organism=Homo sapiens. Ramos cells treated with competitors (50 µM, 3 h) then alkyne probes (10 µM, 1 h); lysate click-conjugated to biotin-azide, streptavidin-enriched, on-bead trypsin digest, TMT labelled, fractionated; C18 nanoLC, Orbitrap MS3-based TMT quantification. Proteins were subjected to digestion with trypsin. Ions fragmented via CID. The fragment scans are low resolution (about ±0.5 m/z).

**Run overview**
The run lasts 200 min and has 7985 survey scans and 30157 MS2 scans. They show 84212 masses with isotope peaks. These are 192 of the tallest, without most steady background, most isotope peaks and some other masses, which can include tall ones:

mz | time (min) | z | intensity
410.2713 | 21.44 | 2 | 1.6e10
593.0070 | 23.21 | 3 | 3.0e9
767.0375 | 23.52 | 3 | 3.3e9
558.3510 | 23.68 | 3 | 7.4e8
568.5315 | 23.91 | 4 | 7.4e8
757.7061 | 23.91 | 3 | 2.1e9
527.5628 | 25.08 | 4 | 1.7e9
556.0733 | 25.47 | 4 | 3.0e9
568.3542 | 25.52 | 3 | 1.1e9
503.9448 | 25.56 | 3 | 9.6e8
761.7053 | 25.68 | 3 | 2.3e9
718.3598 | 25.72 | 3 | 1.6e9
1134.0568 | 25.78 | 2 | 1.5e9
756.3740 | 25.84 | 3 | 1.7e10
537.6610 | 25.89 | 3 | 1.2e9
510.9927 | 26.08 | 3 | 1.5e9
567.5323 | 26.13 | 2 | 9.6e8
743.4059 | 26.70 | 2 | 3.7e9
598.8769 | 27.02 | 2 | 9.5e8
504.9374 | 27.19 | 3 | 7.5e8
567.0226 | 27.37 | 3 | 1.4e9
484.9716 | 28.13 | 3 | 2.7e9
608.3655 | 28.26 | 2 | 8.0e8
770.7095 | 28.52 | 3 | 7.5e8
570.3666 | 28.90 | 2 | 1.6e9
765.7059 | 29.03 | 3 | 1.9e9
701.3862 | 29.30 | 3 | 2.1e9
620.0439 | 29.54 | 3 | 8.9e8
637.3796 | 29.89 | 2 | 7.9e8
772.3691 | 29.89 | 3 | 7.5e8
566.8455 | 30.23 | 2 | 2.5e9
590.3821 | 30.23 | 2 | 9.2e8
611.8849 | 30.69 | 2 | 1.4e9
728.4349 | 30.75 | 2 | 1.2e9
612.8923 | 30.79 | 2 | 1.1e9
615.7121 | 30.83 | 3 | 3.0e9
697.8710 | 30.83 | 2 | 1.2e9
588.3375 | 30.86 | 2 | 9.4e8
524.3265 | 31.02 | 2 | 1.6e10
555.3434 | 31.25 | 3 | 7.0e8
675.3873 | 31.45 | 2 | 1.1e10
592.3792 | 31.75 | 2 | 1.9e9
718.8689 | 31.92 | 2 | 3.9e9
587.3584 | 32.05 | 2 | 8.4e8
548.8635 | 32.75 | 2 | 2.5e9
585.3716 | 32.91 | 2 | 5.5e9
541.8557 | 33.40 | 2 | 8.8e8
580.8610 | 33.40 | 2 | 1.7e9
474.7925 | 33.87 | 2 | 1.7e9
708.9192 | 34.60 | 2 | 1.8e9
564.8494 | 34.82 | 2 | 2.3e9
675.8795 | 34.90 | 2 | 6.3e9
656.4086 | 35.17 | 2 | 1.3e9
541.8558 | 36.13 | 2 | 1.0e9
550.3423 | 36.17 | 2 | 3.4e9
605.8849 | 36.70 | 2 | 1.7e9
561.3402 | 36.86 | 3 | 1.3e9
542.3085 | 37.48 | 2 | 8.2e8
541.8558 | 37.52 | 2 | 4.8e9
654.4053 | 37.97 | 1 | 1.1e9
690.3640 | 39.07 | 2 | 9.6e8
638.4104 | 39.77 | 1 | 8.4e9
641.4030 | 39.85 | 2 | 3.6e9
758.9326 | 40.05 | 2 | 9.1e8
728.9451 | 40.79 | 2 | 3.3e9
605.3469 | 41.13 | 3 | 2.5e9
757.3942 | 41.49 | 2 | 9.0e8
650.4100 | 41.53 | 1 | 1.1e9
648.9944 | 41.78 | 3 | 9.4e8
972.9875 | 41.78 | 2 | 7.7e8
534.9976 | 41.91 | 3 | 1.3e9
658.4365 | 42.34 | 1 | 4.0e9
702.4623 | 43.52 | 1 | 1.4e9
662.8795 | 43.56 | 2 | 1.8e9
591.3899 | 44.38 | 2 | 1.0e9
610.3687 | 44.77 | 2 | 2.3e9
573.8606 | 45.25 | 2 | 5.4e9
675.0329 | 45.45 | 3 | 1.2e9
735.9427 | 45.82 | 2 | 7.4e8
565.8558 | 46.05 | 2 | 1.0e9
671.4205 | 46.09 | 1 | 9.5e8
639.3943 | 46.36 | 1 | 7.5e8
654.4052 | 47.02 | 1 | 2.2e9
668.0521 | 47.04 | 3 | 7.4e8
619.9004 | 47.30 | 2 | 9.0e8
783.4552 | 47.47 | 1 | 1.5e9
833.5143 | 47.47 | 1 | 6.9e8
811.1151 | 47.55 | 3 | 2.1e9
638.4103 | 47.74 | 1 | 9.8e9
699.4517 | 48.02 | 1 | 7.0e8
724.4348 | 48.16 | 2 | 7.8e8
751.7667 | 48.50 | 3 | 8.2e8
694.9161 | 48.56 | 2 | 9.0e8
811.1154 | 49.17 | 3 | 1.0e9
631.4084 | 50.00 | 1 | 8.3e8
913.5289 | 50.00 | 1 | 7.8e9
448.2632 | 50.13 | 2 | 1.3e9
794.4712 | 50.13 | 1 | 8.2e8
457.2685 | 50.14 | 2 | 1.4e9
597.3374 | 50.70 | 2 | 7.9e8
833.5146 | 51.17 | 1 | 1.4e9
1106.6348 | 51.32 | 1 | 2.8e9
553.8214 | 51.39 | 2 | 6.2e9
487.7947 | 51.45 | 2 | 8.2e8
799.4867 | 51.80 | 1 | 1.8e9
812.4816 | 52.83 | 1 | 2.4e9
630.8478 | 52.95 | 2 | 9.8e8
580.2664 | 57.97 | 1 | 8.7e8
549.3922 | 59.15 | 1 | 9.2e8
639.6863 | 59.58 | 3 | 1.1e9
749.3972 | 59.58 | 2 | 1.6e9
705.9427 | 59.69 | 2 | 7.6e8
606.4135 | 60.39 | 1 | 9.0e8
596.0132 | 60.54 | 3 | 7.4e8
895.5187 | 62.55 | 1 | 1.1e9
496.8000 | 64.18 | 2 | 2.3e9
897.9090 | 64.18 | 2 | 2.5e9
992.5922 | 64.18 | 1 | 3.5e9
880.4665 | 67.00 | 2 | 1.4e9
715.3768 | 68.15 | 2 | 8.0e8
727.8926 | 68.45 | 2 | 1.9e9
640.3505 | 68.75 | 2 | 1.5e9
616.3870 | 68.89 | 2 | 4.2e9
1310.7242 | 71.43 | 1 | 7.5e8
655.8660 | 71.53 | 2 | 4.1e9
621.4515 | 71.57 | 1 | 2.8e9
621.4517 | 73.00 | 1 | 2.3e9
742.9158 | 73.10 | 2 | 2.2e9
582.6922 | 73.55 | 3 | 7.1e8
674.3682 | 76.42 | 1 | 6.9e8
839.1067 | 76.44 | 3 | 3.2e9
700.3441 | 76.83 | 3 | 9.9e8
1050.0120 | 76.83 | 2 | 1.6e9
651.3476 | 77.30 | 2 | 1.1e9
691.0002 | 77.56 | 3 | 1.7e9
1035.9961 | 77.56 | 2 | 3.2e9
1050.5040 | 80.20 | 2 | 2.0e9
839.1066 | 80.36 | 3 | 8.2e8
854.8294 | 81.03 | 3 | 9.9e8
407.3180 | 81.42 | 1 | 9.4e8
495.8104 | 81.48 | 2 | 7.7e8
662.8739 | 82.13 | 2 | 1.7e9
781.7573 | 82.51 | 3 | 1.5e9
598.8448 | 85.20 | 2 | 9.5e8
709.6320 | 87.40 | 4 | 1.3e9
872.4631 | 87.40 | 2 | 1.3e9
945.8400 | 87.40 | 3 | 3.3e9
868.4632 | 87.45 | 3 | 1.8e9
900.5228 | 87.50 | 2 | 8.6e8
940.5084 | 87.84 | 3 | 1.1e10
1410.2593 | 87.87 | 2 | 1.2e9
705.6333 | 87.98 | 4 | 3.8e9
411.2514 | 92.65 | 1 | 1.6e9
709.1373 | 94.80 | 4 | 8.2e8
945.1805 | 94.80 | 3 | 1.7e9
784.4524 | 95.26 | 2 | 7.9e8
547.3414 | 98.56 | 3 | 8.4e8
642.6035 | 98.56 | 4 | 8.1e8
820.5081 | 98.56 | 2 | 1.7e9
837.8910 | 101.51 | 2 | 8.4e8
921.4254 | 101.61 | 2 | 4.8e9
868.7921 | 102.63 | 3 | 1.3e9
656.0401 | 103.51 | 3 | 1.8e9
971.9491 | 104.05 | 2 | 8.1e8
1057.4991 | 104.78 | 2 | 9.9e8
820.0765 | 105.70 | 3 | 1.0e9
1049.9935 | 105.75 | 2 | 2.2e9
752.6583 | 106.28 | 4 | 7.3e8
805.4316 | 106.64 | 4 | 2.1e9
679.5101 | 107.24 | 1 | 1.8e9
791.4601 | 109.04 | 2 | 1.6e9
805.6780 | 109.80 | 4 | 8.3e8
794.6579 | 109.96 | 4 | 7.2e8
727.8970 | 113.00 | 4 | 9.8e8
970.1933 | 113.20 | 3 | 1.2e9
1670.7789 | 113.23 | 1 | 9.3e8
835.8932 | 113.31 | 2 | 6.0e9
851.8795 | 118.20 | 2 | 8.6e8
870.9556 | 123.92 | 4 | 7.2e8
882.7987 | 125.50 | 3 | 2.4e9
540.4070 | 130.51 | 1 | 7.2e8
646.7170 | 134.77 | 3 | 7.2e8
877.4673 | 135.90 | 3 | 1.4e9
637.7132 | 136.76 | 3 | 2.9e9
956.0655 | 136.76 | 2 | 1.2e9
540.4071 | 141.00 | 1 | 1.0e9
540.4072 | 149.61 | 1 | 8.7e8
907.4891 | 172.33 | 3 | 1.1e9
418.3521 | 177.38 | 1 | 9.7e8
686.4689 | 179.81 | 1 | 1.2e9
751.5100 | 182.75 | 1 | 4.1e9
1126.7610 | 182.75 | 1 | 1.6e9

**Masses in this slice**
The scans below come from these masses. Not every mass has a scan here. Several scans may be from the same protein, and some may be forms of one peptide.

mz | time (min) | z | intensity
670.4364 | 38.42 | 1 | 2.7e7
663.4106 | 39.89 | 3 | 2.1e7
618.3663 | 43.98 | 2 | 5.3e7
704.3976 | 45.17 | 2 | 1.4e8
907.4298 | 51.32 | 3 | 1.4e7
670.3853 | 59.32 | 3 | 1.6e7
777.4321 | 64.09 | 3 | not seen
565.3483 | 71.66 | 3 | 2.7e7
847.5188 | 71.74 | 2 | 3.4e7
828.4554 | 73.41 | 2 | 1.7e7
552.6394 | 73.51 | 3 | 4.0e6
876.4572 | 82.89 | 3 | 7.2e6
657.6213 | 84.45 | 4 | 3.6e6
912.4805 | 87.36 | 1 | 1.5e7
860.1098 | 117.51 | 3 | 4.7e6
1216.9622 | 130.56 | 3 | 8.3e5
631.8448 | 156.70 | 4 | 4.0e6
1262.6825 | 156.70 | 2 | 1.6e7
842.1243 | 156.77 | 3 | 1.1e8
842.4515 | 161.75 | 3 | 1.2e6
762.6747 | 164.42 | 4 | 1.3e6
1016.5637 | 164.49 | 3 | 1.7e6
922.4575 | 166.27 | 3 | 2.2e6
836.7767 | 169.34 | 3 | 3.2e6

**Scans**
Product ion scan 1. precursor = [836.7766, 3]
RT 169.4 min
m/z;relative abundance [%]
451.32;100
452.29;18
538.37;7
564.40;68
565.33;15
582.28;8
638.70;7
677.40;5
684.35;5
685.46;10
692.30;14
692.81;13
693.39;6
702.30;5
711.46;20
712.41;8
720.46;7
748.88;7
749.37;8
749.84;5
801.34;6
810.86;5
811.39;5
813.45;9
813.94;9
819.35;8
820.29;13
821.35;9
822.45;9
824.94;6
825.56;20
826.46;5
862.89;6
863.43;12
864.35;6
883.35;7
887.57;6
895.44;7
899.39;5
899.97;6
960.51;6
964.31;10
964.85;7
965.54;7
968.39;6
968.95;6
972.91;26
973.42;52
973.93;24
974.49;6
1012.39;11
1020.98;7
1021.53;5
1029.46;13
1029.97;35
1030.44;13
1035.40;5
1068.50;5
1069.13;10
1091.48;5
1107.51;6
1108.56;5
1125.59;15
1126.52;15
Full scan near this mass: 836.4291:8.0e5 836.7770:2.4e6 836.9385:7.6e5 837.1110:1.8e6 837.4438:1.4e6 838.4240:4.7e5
Assignments: 451.32 y1; 452.29 y1 isotope; 564.40 y2; 565.33 y2 isotope; 692.81 y9^2+; 711.46 y3; 712.41 y3 isotope; 720.46 b7; 748.88 y10^2+; 813.45 y11^2+; 825.56 y4; 826.46 y4 isotope; 899.39 b16^2+; 973.42 b17^2+; 1012.39 b9; 1029.97 b18^2+; 1125.59 b10
Hits:
1. STAISLFYELSENDLNFIK[TMTpro] - 99%
Source protein: Elongation factor 2 (EEF2, P13639)

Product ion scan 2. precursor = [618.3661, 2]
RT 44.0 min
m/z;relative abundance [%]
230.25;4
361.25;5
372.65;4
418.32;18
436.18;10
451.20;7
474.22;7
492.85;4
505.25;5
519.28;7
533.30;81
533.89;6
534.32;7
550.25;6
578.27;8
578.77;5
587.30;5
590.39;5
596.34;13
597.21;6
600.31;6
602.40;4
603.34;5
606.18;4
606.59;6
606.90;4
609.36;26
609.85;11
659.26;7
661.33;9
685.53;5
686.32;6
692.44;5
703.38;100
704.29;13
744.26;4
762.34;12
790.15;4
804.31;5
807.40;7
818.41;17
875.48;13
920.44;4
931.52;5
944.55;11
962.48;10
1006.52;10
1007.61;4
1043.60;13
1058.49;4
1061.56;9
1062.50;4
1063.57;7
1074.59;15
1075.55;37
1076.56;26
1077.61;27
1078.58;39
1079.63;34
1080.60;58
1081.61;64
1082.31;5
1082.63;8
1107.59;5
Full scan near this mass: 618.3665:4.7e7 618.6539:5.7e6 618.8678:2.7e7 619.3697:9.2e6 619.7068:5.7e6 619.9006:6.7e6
Assignments: 361.25 y3; 418.32 b1; 474.22 y4; 505.25 a2; 533.30 b2; 609.36 p-H2O^2+; 661.33 b3; 686.32 y6-NH3; 703.38 y6; 704.29 y6 isotope; 762.34 b4; 818.41 y7; 875.48 b5; 944.55 b6-H2O; 962.48 b6; 1043.60 b7-H2O; 1061.56 b7; 1062.50 b7 isotope
Hits:
1. [TMTpro]-LDQTLSVR - 99%
Source protein: GH3 domain-containing protein (GHDC, Q8N2G8)

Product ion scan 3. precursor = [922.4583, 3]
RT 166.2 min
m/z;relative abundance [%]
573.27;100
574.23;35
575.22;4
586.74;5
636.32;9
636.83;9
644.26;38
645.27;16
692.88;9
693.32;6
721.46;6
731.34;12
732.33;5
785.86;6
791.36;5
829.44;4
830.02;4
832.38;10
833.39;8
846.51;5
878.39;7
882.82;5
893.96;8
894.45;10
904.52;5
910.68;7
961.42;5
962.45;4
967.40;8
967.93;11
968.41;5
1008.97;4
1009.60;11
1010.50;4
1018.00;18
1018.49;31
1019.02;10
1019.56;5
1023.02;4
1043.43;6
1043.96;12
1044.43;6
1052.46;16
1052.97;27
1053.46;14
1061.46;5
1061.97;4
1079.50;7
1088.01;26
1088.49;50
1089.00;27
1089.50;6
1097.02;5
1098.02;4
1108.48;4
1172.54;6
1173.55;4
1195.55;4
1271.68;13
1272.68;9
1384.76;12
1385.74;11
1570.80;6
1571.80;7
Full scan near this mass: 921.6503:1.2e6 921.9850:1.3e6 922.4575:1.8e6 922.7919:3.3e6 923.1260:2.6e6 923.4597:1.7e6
Assignments: 573.27 y4; 574.23 y4 isotope; 636.32 b8^2+; 644.26 y5; 645.27 y5 isotope; 692.88 b9^2+; 721.46 b10^2+; 731.34 y6; 732.33 y6 isotope; 785.86 b11^2+; 832.38 y7; 846.51 b5; 893.96 b13-H2O^2+; 961.42 y8; 962.45 y8 isotope; 967.93 b14^2+; 1008.97 b15-H2O^2+; 1009.60 b6; 1010.50 b6 isotope; 1018.49 b15^2+; 1052.46 b16-H2O^2+; 1061.46 b16^2+; 1088.49 b17-H2O^2+; 1097.02 b17^2+; 1108.48 y9; 1172.54 b7; 1195.55 y10; 1271.68 b8; 1272.68 b8 isotope; 1384.76 b9; 1385.74 b9 isotope; 1570.80 b11; 1571.80 b11 isotope
Hits:
1. [TMTpro]-DLALEYYVLGESFETSAPWDR - 99%
Source protein: Alkyldihydroxyacetonephosphate synthase, peroxisomal (AGPS, O00116)

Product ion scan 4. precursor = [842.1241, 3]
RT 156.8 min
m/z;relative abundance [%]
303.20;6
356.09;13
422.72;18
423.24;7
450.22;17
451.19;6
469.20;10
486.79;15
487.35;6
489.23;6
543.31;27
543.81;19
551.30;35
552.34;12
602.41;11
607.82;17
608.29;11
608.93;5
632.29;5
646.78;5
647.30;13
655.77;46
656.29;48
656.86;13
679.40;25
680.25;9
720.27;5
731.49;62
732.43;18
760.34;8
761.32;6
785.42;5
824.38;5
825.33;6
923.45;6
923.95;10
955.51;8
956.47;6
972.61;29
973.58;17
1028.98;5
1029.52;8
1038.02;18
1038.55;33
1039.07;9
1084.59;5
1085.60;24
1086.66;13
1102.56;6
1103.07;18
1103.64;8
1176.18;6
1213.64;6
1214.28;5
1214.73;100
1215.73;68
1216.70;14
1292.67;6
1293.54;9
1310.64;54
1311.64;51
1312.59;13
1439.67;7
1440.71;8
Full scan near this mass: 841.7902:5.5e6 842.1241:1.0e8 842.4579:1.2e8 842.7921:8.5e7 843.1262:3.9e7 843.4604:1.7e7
Assignments: 303.20 y2; 450.22 y3; 451.19 y3 isotope; 486.79 b6^2+; 489.23 b2; 551.30 y4; 552.34 y4 isotope; 602.41 b3; 646.78 y10-H2O^2+; 655.77 y10^2+; 679.40 y5; 680.25 y5 isotope; 720.27 y11^2+; 731.49 b4; 732.43 b4 isotope; 785.42 b11^2+; 824.38 y6-H2O; 825.33 y6-NH3; 923.95 b13^2+; 955.51 y7; 956.47 y7 isotope; 972.61 b6; 973.58 b6 isotope; 1028.98 b15-H2O^2+; 1038.55 b15^2+; 1084.59 y8; 1085.60 b7; 1086.66 b7 isotope; 1102.56 b16-H2O^2+; 1213.64 y9; 1214.73 b8; 1215.73 b8 isotope; 1292.67 y10-H2O; 1310.64 y10; 1311.64 y10 isotope; 1439.67 y11; 1440.71 b10
Hits:
1. [TMTpro]-ALLELQLEPEELYQTFQR - 99%
Source protein: Elongation factor 2 (EEF2, P13639)

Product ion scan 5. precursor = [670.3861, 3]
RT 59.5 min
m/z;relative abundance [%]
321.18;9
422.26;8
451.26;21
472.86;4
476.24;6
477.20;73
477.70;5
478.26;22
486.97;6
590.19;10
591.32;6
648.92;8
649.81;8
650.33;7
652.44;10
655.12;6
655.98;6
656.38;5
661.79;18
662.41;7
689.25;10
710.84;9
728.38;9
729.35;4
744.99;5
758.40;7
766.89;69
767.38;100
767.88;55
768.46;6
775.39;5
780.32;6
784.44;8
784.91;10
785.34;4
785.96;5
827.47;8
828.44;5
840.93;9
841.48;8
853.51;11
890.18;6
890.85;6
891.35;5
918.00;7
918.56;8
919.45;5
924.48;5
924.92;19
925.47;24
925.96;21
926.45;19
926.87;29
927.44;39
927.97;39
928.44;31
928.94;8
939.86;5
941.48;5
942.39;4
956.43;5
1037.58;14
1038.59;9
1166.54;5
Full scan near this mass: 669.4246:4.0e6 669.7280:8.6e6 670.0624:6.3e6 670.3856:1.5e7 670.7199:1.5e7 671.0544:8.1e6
Assignments: 477.20 b2; 590.19 b3; 661.79 y12^2+; 710.84 y13^2+; 728.38 y7; 729.35 y7 isotope; 767.38 y14^2+; 784.91 b12^2+; 827.47 y8; 828.44 y8 isotope; 840.93 b13^2+; 918.00 b15^2+; 1037.58 y10; 1038.59 y10 isotope; 1166.54 y11
Hits:
1. [TMTpro]-GDLPREPLVATNLPGR - 98%
Source protein: Lamina-associated polypeptide 2, isoform alpha (TMPO, P42166)

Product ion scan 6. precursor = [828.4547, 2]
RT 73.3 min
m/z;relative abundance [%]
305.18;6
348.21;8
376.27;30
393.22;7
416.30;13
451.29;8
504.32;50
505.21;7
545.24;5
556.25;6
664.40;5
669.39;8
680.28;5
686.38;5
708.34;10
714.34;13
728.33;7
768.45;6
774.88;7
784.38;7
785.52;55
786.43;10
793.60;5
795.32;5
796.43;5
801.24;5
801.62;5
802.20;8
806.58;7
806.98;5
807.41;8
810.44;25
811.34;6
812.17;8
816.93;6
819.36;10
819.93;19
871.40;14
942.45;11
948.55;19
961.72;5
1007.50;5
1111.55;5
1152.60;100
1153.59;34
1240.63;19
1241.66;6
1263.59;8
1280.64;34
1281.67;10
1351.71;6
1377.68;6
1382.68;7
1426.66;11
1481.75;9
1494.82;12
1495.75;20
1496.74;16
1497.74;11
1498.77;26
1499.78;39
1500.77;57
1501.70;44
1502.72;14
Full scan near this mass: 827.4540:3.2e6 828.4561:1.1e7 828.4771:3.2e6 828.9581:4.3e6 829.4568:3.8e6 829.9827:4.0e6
Assignments: 348.21 a1; 376.27 b1; 416.30 y4; 504.32 b2; 505.21 b2 isotope; 545.24 y5; 686.38 a4; 708.34 y6; 714.34 b4; 768.45 b5-NH3; 785.52 b5; 786.43 b5 isotope; 819.36 p-H2O^2+; 871.40 y7; 942.45 y8; 948.55 b6; 1111.55 b7; 1152.60 y10; 1153.59 y10 isotope; 1240.63 b8; 1241.66 b8 isotope; 1263.59 y11-NH3; 1280.64 y11; 1281.67 y11 isotope; 1382.68 b10; 1481.75 b11
Hits:
1. [TMTpro]-AQPLAYYEAAVR - 99%
Source protein: Pseudouridylate synthase RPUSD2 (RPUSD2, Q8IZ73)

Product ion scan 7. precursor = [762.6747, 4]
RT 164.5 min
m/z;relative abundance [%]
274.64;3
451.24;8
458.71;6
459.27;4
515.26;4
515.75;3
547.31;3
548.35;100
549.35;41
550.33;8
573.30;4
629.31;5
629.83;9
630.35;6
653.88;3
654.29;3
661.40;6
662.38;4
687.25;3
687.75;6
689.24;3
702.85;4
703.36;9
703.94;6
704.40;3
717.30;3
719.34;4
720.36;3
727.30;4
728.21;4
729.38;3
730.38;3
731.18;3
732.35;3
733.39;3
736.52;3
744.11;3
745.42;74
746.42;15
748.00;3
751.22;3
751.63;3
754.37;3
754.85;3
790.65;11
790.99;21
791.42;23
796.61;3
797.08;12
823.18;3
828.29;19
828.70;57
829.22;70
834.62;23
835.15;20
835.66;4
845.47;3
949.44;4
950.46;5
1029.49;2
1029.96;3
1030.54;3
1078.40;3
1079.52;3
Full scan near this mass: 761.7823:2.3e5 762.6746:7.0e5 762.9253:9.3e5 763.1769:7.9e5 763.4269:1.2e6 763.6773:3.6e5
Assignments: 451.24 y1; 548.35 y2; 549.35 y2 isotope; 745.42 y4-NH3; 746.42 y4-NH3 isotope; 845.47 b5
Hits:
1. [TMTpro]-NLEALALDLM[Oxidation]EPEQAVDLTLPK[TMTpro] - 90%
Source protein: X-ray repair cross-complementing protein 6 (XRCC6, P12956)

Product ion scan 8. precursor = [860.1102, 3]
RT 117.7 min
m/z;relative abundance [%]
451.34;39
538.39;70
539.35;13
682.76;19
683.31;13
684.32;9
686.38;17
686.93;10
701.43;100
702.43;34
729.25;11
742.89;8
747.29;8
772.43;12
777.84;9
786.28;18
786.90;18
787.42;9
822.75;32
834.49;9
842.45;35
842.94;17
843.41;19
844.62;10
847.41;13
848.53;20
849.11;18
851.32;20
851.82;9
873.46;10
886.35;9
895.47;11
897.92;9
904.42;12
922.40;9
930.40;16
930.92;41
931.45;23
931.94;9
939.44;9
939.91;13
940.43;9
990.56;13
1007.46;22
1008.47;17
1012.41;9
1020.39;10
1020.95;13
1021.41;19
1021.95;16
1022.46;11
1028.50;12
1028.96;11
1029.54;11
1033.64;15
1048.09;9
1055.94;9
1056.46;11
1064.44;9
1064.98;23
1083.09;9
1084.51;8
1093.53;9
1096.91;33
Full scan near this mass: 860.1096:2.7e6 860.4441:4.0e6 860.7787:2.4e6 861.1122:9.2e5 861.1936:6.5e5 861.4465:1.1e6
Assignments: 451.34 y1; 538.39 y2; 539.35 y2 isotope; 701.43 y3; 702.43 y3 isotope; 742.89 y10^2+; 747.29 b7; 772.43 y4; 842.94 y12^2+; 873.46 y5; 939.44 b17^2+; 1007.46 b9; 1008.47 b9 isotope; 1020.95 b18^2+; 1064.44 b19^2+
Hits:
1. TEDLSSNFLSLQEIQTAYSK[TMTpro] - 99%
Source protein: Myotubularin-related protein 12 (MTMR12, Q9C0I1)

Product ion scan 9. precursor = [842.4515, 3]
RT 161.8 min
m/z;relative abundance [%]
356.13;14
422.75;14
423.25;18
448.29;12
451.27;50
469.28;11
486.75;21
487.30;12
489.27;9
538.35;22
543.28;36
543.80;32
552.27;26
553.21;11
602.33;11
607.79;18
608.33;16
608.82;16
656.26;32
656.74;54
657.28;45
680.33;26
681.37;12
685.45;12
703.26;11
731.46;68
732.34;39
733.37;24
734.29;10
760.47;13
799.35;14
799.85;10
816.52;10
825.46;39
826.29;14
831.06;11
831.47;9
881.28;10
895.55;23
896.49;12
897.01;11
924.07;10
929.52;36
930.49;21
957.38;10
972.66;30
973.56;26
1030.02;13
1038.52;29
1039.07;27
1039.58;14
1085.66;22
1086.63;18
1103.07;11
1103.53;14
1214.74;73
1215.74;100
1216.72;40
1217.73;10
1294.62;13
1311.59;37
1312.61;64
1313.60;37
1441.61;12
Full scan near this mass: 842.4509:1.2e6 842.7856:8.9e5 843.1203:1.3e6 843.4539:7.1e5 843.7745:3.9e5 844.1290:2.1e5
Against scan 4, the neutral mass is about 0.98 Da heavier. Shared peaks include scan 4's b2, b3, b4, b6, b7, b8 and b15^2+.
Assignments: 451.27 y3; 489.27 b2; 543.28 y8^2+ or b7^2+; 552.27 y4; 553.21 y4 isotope; 602.33 b3; 607.79 y9^2+; 656.26 y10^2+ or b9^2+; 680.33 y5; 681.37 y5 isotope; 731.46 b4; 732.34 b4 isotope; 816.52 a5; 972.66 b6; 1038.52 b15^2+; 1085.66 b7; 1086.63 b7 isotope; 1214.74 b8; 1294.62 y10-NH3; 1311.59 y10
Hits:
1. [TMTpro]-ALLELQLEPEELYQTFQ[Deamidated]R - 75%
2. [TMTpro]-ALLELQLEPEELYQ[Deamidated]TFQR - 10%
3. [TMTpro]-ALLELQ[Deamidated]LEPEELYQTFQR - 5%
The site of the modification is ambiguous.
Source protein: Elongation factor 2 (EEF2, P13639)

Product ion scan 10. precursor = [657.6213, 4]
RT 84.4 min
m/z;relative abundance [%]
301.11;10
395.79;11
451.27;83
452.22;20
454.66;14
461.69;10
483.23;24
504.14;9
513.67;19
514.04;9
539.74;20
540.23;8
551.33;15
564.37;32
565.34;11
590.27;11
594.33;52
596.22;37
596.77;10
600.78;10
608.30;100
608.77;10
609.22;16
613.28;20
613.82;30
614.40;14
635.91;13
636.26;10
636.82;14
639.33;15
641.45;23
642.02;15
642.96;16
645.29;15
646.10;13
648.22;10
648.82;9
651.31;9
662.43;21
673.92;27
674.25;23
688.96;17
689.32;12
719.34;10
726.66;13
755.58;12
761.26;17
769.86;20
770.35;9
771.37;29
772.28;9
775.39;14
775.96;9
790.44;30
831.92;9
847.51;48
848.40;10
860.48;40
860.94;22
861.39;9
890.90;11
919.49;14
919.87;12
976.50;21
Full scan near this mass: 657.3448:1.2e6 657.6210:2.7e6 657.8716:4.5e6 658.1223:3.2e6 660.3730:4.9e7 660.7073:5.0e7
Assignments: 451.27 y1; 452.22 y1 isotope; 454.66 b5^2+; 483.23 b6^2+; 539.74 b7^2+; 564.37 y2; 565.34 y2 isotope; 590.27 b3-H2O; 594.33 b13^3+; 596.22 b8^2+; 608.30 b3; 662.43 y9^2+; 769.86 b11^2+; 771.37 b4; 772.28 b4 isotope; 775.39 y11^2+; 790.44 y4; 831.92 y12^2+; 847.51 y5; 848.40 y5 isotope; 860.48 y13^2+; 890.90 b13^2+; 919.49 b14^2+; 976.50 y6
Hits:
1. [TMTpro]-STDYHGLLLPHIEGPEIK[TMTpro] - 99%
Source protein: Myotubularin-related protein 12 (MTMR12, Q9C0I1)

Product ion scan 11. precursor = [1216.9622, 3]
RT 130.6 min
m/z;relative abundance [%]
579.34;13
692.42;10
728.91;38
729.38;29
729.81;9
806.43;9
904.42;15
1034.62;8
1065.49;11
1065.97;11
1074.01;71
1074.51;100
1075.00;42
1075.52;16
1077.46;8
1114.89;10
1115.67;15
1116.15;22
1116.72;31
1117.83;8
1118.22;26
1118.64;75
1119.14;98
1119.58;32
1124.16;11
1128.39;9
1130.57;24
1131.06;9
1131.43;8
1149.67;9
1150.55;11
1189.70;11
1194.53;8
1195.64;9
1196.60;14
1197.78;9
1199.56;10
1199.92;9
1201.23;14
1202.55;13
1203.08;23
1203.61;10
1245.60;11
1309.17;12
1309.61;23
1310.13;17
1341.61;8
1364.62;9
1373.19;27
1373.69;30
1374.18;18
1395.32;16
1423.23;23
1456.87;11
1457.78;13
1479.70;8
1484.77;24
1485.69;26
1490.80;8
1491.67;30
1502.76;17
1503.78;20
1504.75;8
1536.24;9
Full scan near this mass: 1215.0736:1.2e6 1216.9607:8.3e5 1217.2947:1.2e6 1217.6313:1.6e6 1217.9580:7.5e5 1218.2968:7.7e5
Assignments: 579.34 y2 or b5; 692.42 y3 or b6; 728.91 y10^2+; 806.43 y4; 904.42 b8; 1034.62 y6; 1074.51 y17^2+; 1130.57 y18^2+; 1149.67 y7; 1203.08 y20^2+; 1245.60 b12; 1309.61 y23^2+; 1341.61 y9-H2O; 1373.69 y24^2+; 1423.23 y25^2+; 1456.87 y10; 1479.70 y26^2+ or b29^2+; 1484.77 b15-H2O; 1485.69 b15-NH3; 1502.76 b15; 1536.24 y27^2+ or b30^2+
Hits:
1. DYVNSLLVQGGVGSLPGTSNSM[Oxidation]PPLDVENIQK[TMTpro] - 90%
Source protein: Lamina-associated polypeptide 2, isoform alpha (TMPO, P42166)

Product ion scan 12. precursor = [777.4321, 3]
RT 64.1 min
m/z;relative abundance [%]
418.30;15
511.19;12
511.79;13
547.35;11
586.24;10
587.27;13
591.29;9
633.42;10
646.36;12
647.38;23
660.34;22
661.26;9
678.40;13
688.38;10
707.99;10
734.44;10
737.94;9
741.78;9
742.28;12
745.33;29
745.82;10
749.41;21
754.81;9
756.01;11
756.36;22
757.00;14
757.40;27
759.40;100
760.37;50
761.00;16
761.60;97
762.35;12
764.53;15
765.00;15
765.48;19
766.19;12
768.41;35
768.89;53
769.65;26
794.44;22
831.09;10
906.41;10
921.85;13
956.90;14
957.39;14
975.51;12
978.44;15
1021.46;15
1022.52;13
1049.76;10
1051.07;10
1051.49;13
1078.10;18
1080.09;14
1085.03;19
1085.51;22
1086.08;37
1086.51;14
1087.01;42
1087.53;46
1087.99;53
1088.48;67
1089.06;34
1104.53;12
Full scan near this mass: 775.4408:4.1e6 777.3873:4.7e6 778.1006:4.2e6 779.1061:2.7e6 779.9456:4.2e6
Assignments: 418.30 b1; 678.40 b6^2+; 759.40 y7; 760.37 y7 isotope; 768.89 y11^2+; 794.44 b4; 906.41 y13^2+; 975.51 y9; 978.44 b12^2+; 1104.53 y10
Hits:
1. [TMTpro]-ITC[Carbamidomethyl]DK[TMTpro]ESEGTLLLSR - 99%
Source protein: Tudor and KH domain-containing protein (TDRKH, Q9Y2W6)

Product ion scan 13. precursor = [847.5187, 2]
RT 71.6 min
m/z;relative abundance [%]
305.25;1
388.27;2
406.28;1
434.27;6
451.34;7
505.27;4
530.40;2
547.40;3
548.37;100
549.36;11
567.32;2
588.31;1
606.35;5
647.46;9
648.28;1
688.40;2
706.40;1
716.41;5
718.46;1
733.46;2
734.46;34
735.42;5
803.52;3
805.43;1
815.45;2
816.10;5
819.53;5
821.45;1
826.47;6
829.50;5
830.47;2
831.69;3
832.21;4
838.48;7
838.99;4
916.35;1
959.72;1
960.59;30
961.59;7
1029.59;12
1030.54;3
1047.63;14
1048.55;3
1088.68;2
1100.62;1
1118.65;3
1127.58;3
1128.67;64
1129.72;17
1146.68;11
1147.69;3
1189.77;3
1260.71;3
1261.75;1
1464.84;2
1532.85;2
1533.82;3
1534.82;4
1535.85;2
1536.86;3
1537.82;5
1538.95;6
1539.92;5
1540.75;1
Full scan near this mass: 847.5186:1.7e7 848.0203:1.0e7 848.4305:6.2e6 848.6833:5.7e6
Assignments: 406.28 a1; 451.34 y1; 505.27 b2; 530.40 y2-H2O; 548.37 y2; 549.36 y2 isotope; 588.31 b3-H2O; 606.35 b3; 647.46 y3; 648.28 y3 isotope; 716.41 b4-H2O; 734.46 y4 or b4; 819.53 a5; 838.48 p-H2O^2+; 960.59 y6 or b6; 1029.59 b7-H2O; 1047.63 b7; 1048.55 b7 isotope; 1088.68 y7; 1118.65 a8; 1128.67 b8-H2O; 1129.72 b8-H2O isotope; 1146.68 b8; 1147.69 b8 isotope; 1189.77 y8; 1260.71 y9; 1261.75 y9 isotope
Hits:
1. [TMTpro]-EATQILSVPK[TMTpro] - 99%
Source protein: Lamina-associated polypeptide 2, isoform alpha (TMPO, P42166)

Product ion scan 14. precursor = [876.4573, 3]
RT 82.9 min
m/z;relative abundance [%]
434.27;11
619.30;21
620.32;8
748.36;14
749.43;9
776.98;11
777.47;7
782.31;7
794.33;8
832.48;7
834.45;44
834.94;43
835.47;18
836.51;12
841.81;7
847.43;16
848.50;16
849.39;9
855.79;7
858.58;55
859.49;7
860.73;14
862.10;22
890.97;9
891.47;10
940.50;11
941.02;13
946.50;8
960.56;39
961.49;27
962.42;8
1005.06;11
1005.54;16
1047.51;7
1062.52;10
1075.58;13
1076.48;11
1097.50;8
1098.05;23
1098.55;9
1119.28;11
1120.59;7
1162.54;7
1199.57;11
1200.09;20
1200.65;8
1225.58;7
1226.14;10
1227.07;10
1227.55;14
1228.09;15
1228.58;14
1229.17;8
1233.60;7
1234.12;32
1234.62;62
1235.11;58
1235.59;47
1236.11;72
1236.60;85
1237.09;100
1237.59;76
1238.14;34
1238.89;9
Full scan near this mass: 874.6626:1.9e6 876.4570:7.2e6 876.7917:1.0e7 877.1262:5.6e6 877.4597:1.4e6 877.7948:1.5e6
Assignments: 434.27 b1; 619.30 y5; 620.32 y5 isotope; 748.36 y6; 749.43 y6 isotope; 776.98 b8^2+; 794.33 b5; 834.45 b9^2+; 847.43 y7; 891.47 b10^2+; 941.02 b11^2+; 960.56 y8; 961.49 y8 isotope; 1005.54 b12^2+; 1047.51 y15^2+; 1062.52 b13^2+; 1075.58 y9; 1076.48 y9 isotope; 1098.05 y16^2+; 1120.59 b7; 1227.55 b16^2+
Hits:
1. [TMTpro]-ETTTGYYK[TMTpro]DIVENIC[Carbamidomethyl]GR - 99%
Source protein: Lamina-associated polypeptide 2, isoform alpha (TMPO, P42166)

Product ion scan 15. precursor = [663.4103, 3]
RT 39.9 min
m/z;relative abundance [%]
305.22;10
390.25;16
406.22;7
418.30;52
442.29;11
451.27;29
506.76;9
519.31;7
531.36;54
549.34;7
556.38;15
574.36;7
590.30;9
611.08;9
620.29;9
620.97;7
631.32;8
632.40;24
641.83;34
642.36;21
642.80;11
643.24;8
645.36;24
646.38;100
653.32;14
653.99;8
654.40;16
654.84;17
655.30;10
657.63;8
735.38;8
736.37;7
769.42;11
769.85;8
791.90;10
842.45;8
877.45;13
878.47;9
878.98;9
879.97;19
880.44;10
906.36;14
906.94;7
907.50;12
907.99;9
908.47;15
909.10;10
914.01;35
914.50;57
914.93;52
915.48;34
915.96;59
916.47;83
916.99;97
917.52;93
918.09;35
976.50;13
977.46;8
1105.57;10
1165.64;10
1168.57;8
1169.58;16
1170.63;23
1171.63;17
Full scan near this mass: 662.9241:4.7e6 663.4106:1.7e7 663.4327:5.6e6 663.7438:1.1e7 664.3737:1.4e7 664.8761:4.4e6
Assignments: 406.22 b1; 442.29 y2^2+; 451.27 y1; 519.31 b2; 556.38 y4^2+; 620.29 b3; 620.97 y5^2+; 657.63 p-H2O^3+; 735.38 y7^2+; 769.42 b8^2+; 791.90 y8^2+; 877.45 b5; 878.47 b5 isotope; 976.50 b6; 977.46 b6 isotope; 1105.57 b7
Hits:
1. [TMTpro]-TLTQEVEK[TMTpro]K[TMTpro] - 90%
Source protein: ETS-related transcription factor Elf-1 (ELF1, P32519)

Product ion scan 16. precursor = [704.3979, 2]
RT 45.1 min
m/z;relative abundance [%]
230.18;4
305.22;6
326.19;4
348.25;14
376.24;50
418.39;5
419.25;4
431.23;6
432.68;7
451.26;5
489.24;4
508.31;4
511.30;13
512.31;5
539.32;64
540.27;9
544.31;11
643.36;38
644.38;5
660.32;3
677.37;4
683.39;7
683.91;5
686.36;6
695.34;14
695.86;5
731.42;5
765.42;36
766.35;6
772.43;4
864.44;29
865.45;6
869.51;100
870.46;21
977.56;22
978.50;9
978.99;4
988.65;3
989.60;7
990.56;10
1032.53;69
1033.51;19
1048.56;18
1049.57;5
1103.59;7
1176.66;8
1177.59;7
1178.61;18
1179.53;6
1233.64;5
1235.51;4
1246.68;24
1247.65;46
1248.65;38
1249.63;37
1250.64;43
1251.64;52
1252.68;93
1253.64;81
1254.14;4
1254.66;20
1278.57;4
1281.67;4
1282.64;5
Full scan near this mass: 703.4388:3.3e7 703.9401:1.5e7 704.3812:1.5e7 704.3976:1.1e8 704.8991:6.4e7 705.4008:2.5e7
Assignments: 348.25 a1; 376.24 b1; 431.23 y4; 511.30 a2; 539.32 b2; 540.27 b2 isotope; 544.31 y5; 643.36 y6; 644.38 y6 isotope; 695.34 p-H2O^2+; 765.42 b4; 766.35 b4 isotope; 772.43 y7; 864.44 b5; 865.45 b5 isotope; 869.51 y8; 870.46 y8 isotope; 977.56 b6; 978.50 b6 isotope; 1032.53 y9; 1033.51 y9 isotope; 1048.56 b7; 1049.57 b7 isotope; 1176.66 b8; 1177.59 b8 isotope; 1233.64 b9
Hits:
1. [TMTpro]-AYPEVLAQGR - 99%
Source protein: GH3 domain-containing protein (GHDC, Q8N2G8)

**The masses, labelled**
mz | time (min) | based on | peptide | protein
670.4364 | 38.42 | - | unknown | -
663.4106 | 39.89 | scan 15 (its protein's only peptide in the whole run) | [TMTpro]-TLTQEVEK[TMTpro]K[TMTpro] | ELF1 (rests on one peptide)
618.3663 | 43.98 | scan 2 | [TMTpro]-LDQTLSVR | GHDC
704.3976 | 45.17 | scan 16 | [TMTpro]-AYPEVLAQGR | GHDC
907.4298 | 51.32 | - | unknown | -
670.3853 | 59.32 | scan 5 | [TMTpro]-GDLPREPLVATNLPGR | TMPO
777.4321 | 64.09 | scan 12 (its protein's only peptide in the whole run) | [TMTpro]-ITC[Carbamidomethyl]DK[TMTpro]ESEGTLLLSR | TDRKH (rests on one peptide)
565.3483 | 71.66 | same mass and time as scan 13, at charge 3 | [TMTpro]-EATQILSVPK[TMTpro] | TMPO
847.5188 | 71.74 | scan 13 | [TMTpro]-EATQILSVPK[TMTpro] | TMPO
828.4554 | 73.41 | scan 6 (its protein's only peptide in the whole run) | [TMTpro]-AQPLAYYEAAVR | RPUSD2 (rests on one peptide)
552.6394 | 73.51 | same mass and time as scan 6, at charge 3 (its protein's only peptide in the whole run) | [TMTpro]-AQPLAYYEAAVR | RPUSD2 (rests on one peptide)
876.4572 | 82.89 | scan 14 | [TMTpro]-ETTTGYYK[TMTpro]DIVENIC[Carbamidomethyl]GR | TMPO
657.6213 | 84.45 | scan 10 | [TMTpro]-STDYHGLLLPHIEGPEIK[TMTpro] | MTMR12
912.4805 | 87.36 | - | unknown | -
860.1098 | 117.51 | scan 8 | TEDLSSNFLSLQEIQTAYSK[TMTpro] | MTMR12
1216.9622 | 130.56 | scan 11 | DYVNSLLVQGGVGSLPGTSNSM[Oxidation]PPLDVENIQK[TMTpro] | TMPO
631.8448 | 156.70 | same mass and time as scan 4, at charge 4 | [TMTpro]-ALLELQLEPEELYQTFQR | EEF2
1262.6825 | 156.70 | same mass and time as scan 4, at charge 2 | [TMTpro]-ALLELQLEPEELYQTFQR | EEF2
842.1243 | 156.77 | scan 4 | [TMTpro]-ALLELQLEPEELYQTFQR | EEF2
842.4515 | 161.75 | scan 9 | [TMTpro]-ALLELQLEPEELYQTFQ[Deamidated]R (site uncertain) | EEF2
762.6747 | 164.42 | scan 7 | [TMTpro]-NLEALALDLM[Oxidation]EPEQAVDLTLPK[TMTpro] | XRCC6
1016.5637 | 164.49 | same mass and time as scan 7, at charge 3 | [TMTpro]-NLEALALDLM[Oxidation]EPEQAVDLTLPK[TMTpro] | XRCC6
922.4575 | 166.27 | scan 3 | [TMTpro]-DLALEYYVLGESFETSAPWDR | AGPS
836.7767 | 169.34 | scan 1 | STAISLFYELSENDLNFIK[TMTpro] | EEF2

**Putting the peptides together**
- Scans 1, 4 and 9: 2 peptides of Elongation factor 2 (EEF2, P13639). These scans cover residues 72-90 and 163-180 of its 858 residues.
- Scans 2 and 16: 2 peptides of GH3 domain-containing protein (GHDC, Q8N2G8). These scans cover residues 141-150 and 386-393 of its 530 residues.
- Scans 5, 11, 13 and 14: 4 peptides of Lamina-associated polypeptide 2, isoform alpha (TMPO, P42166). These scans cover residues 249-264, 316-332, 379-410 and 526-535 of its 694 residues.
- Scans 8 and 10: 2 peptides of Myotubularin-related protein 12 (MTMR12, Q9C0I1). These scans cover residues 314-333 and 620-637 of its 747 residues.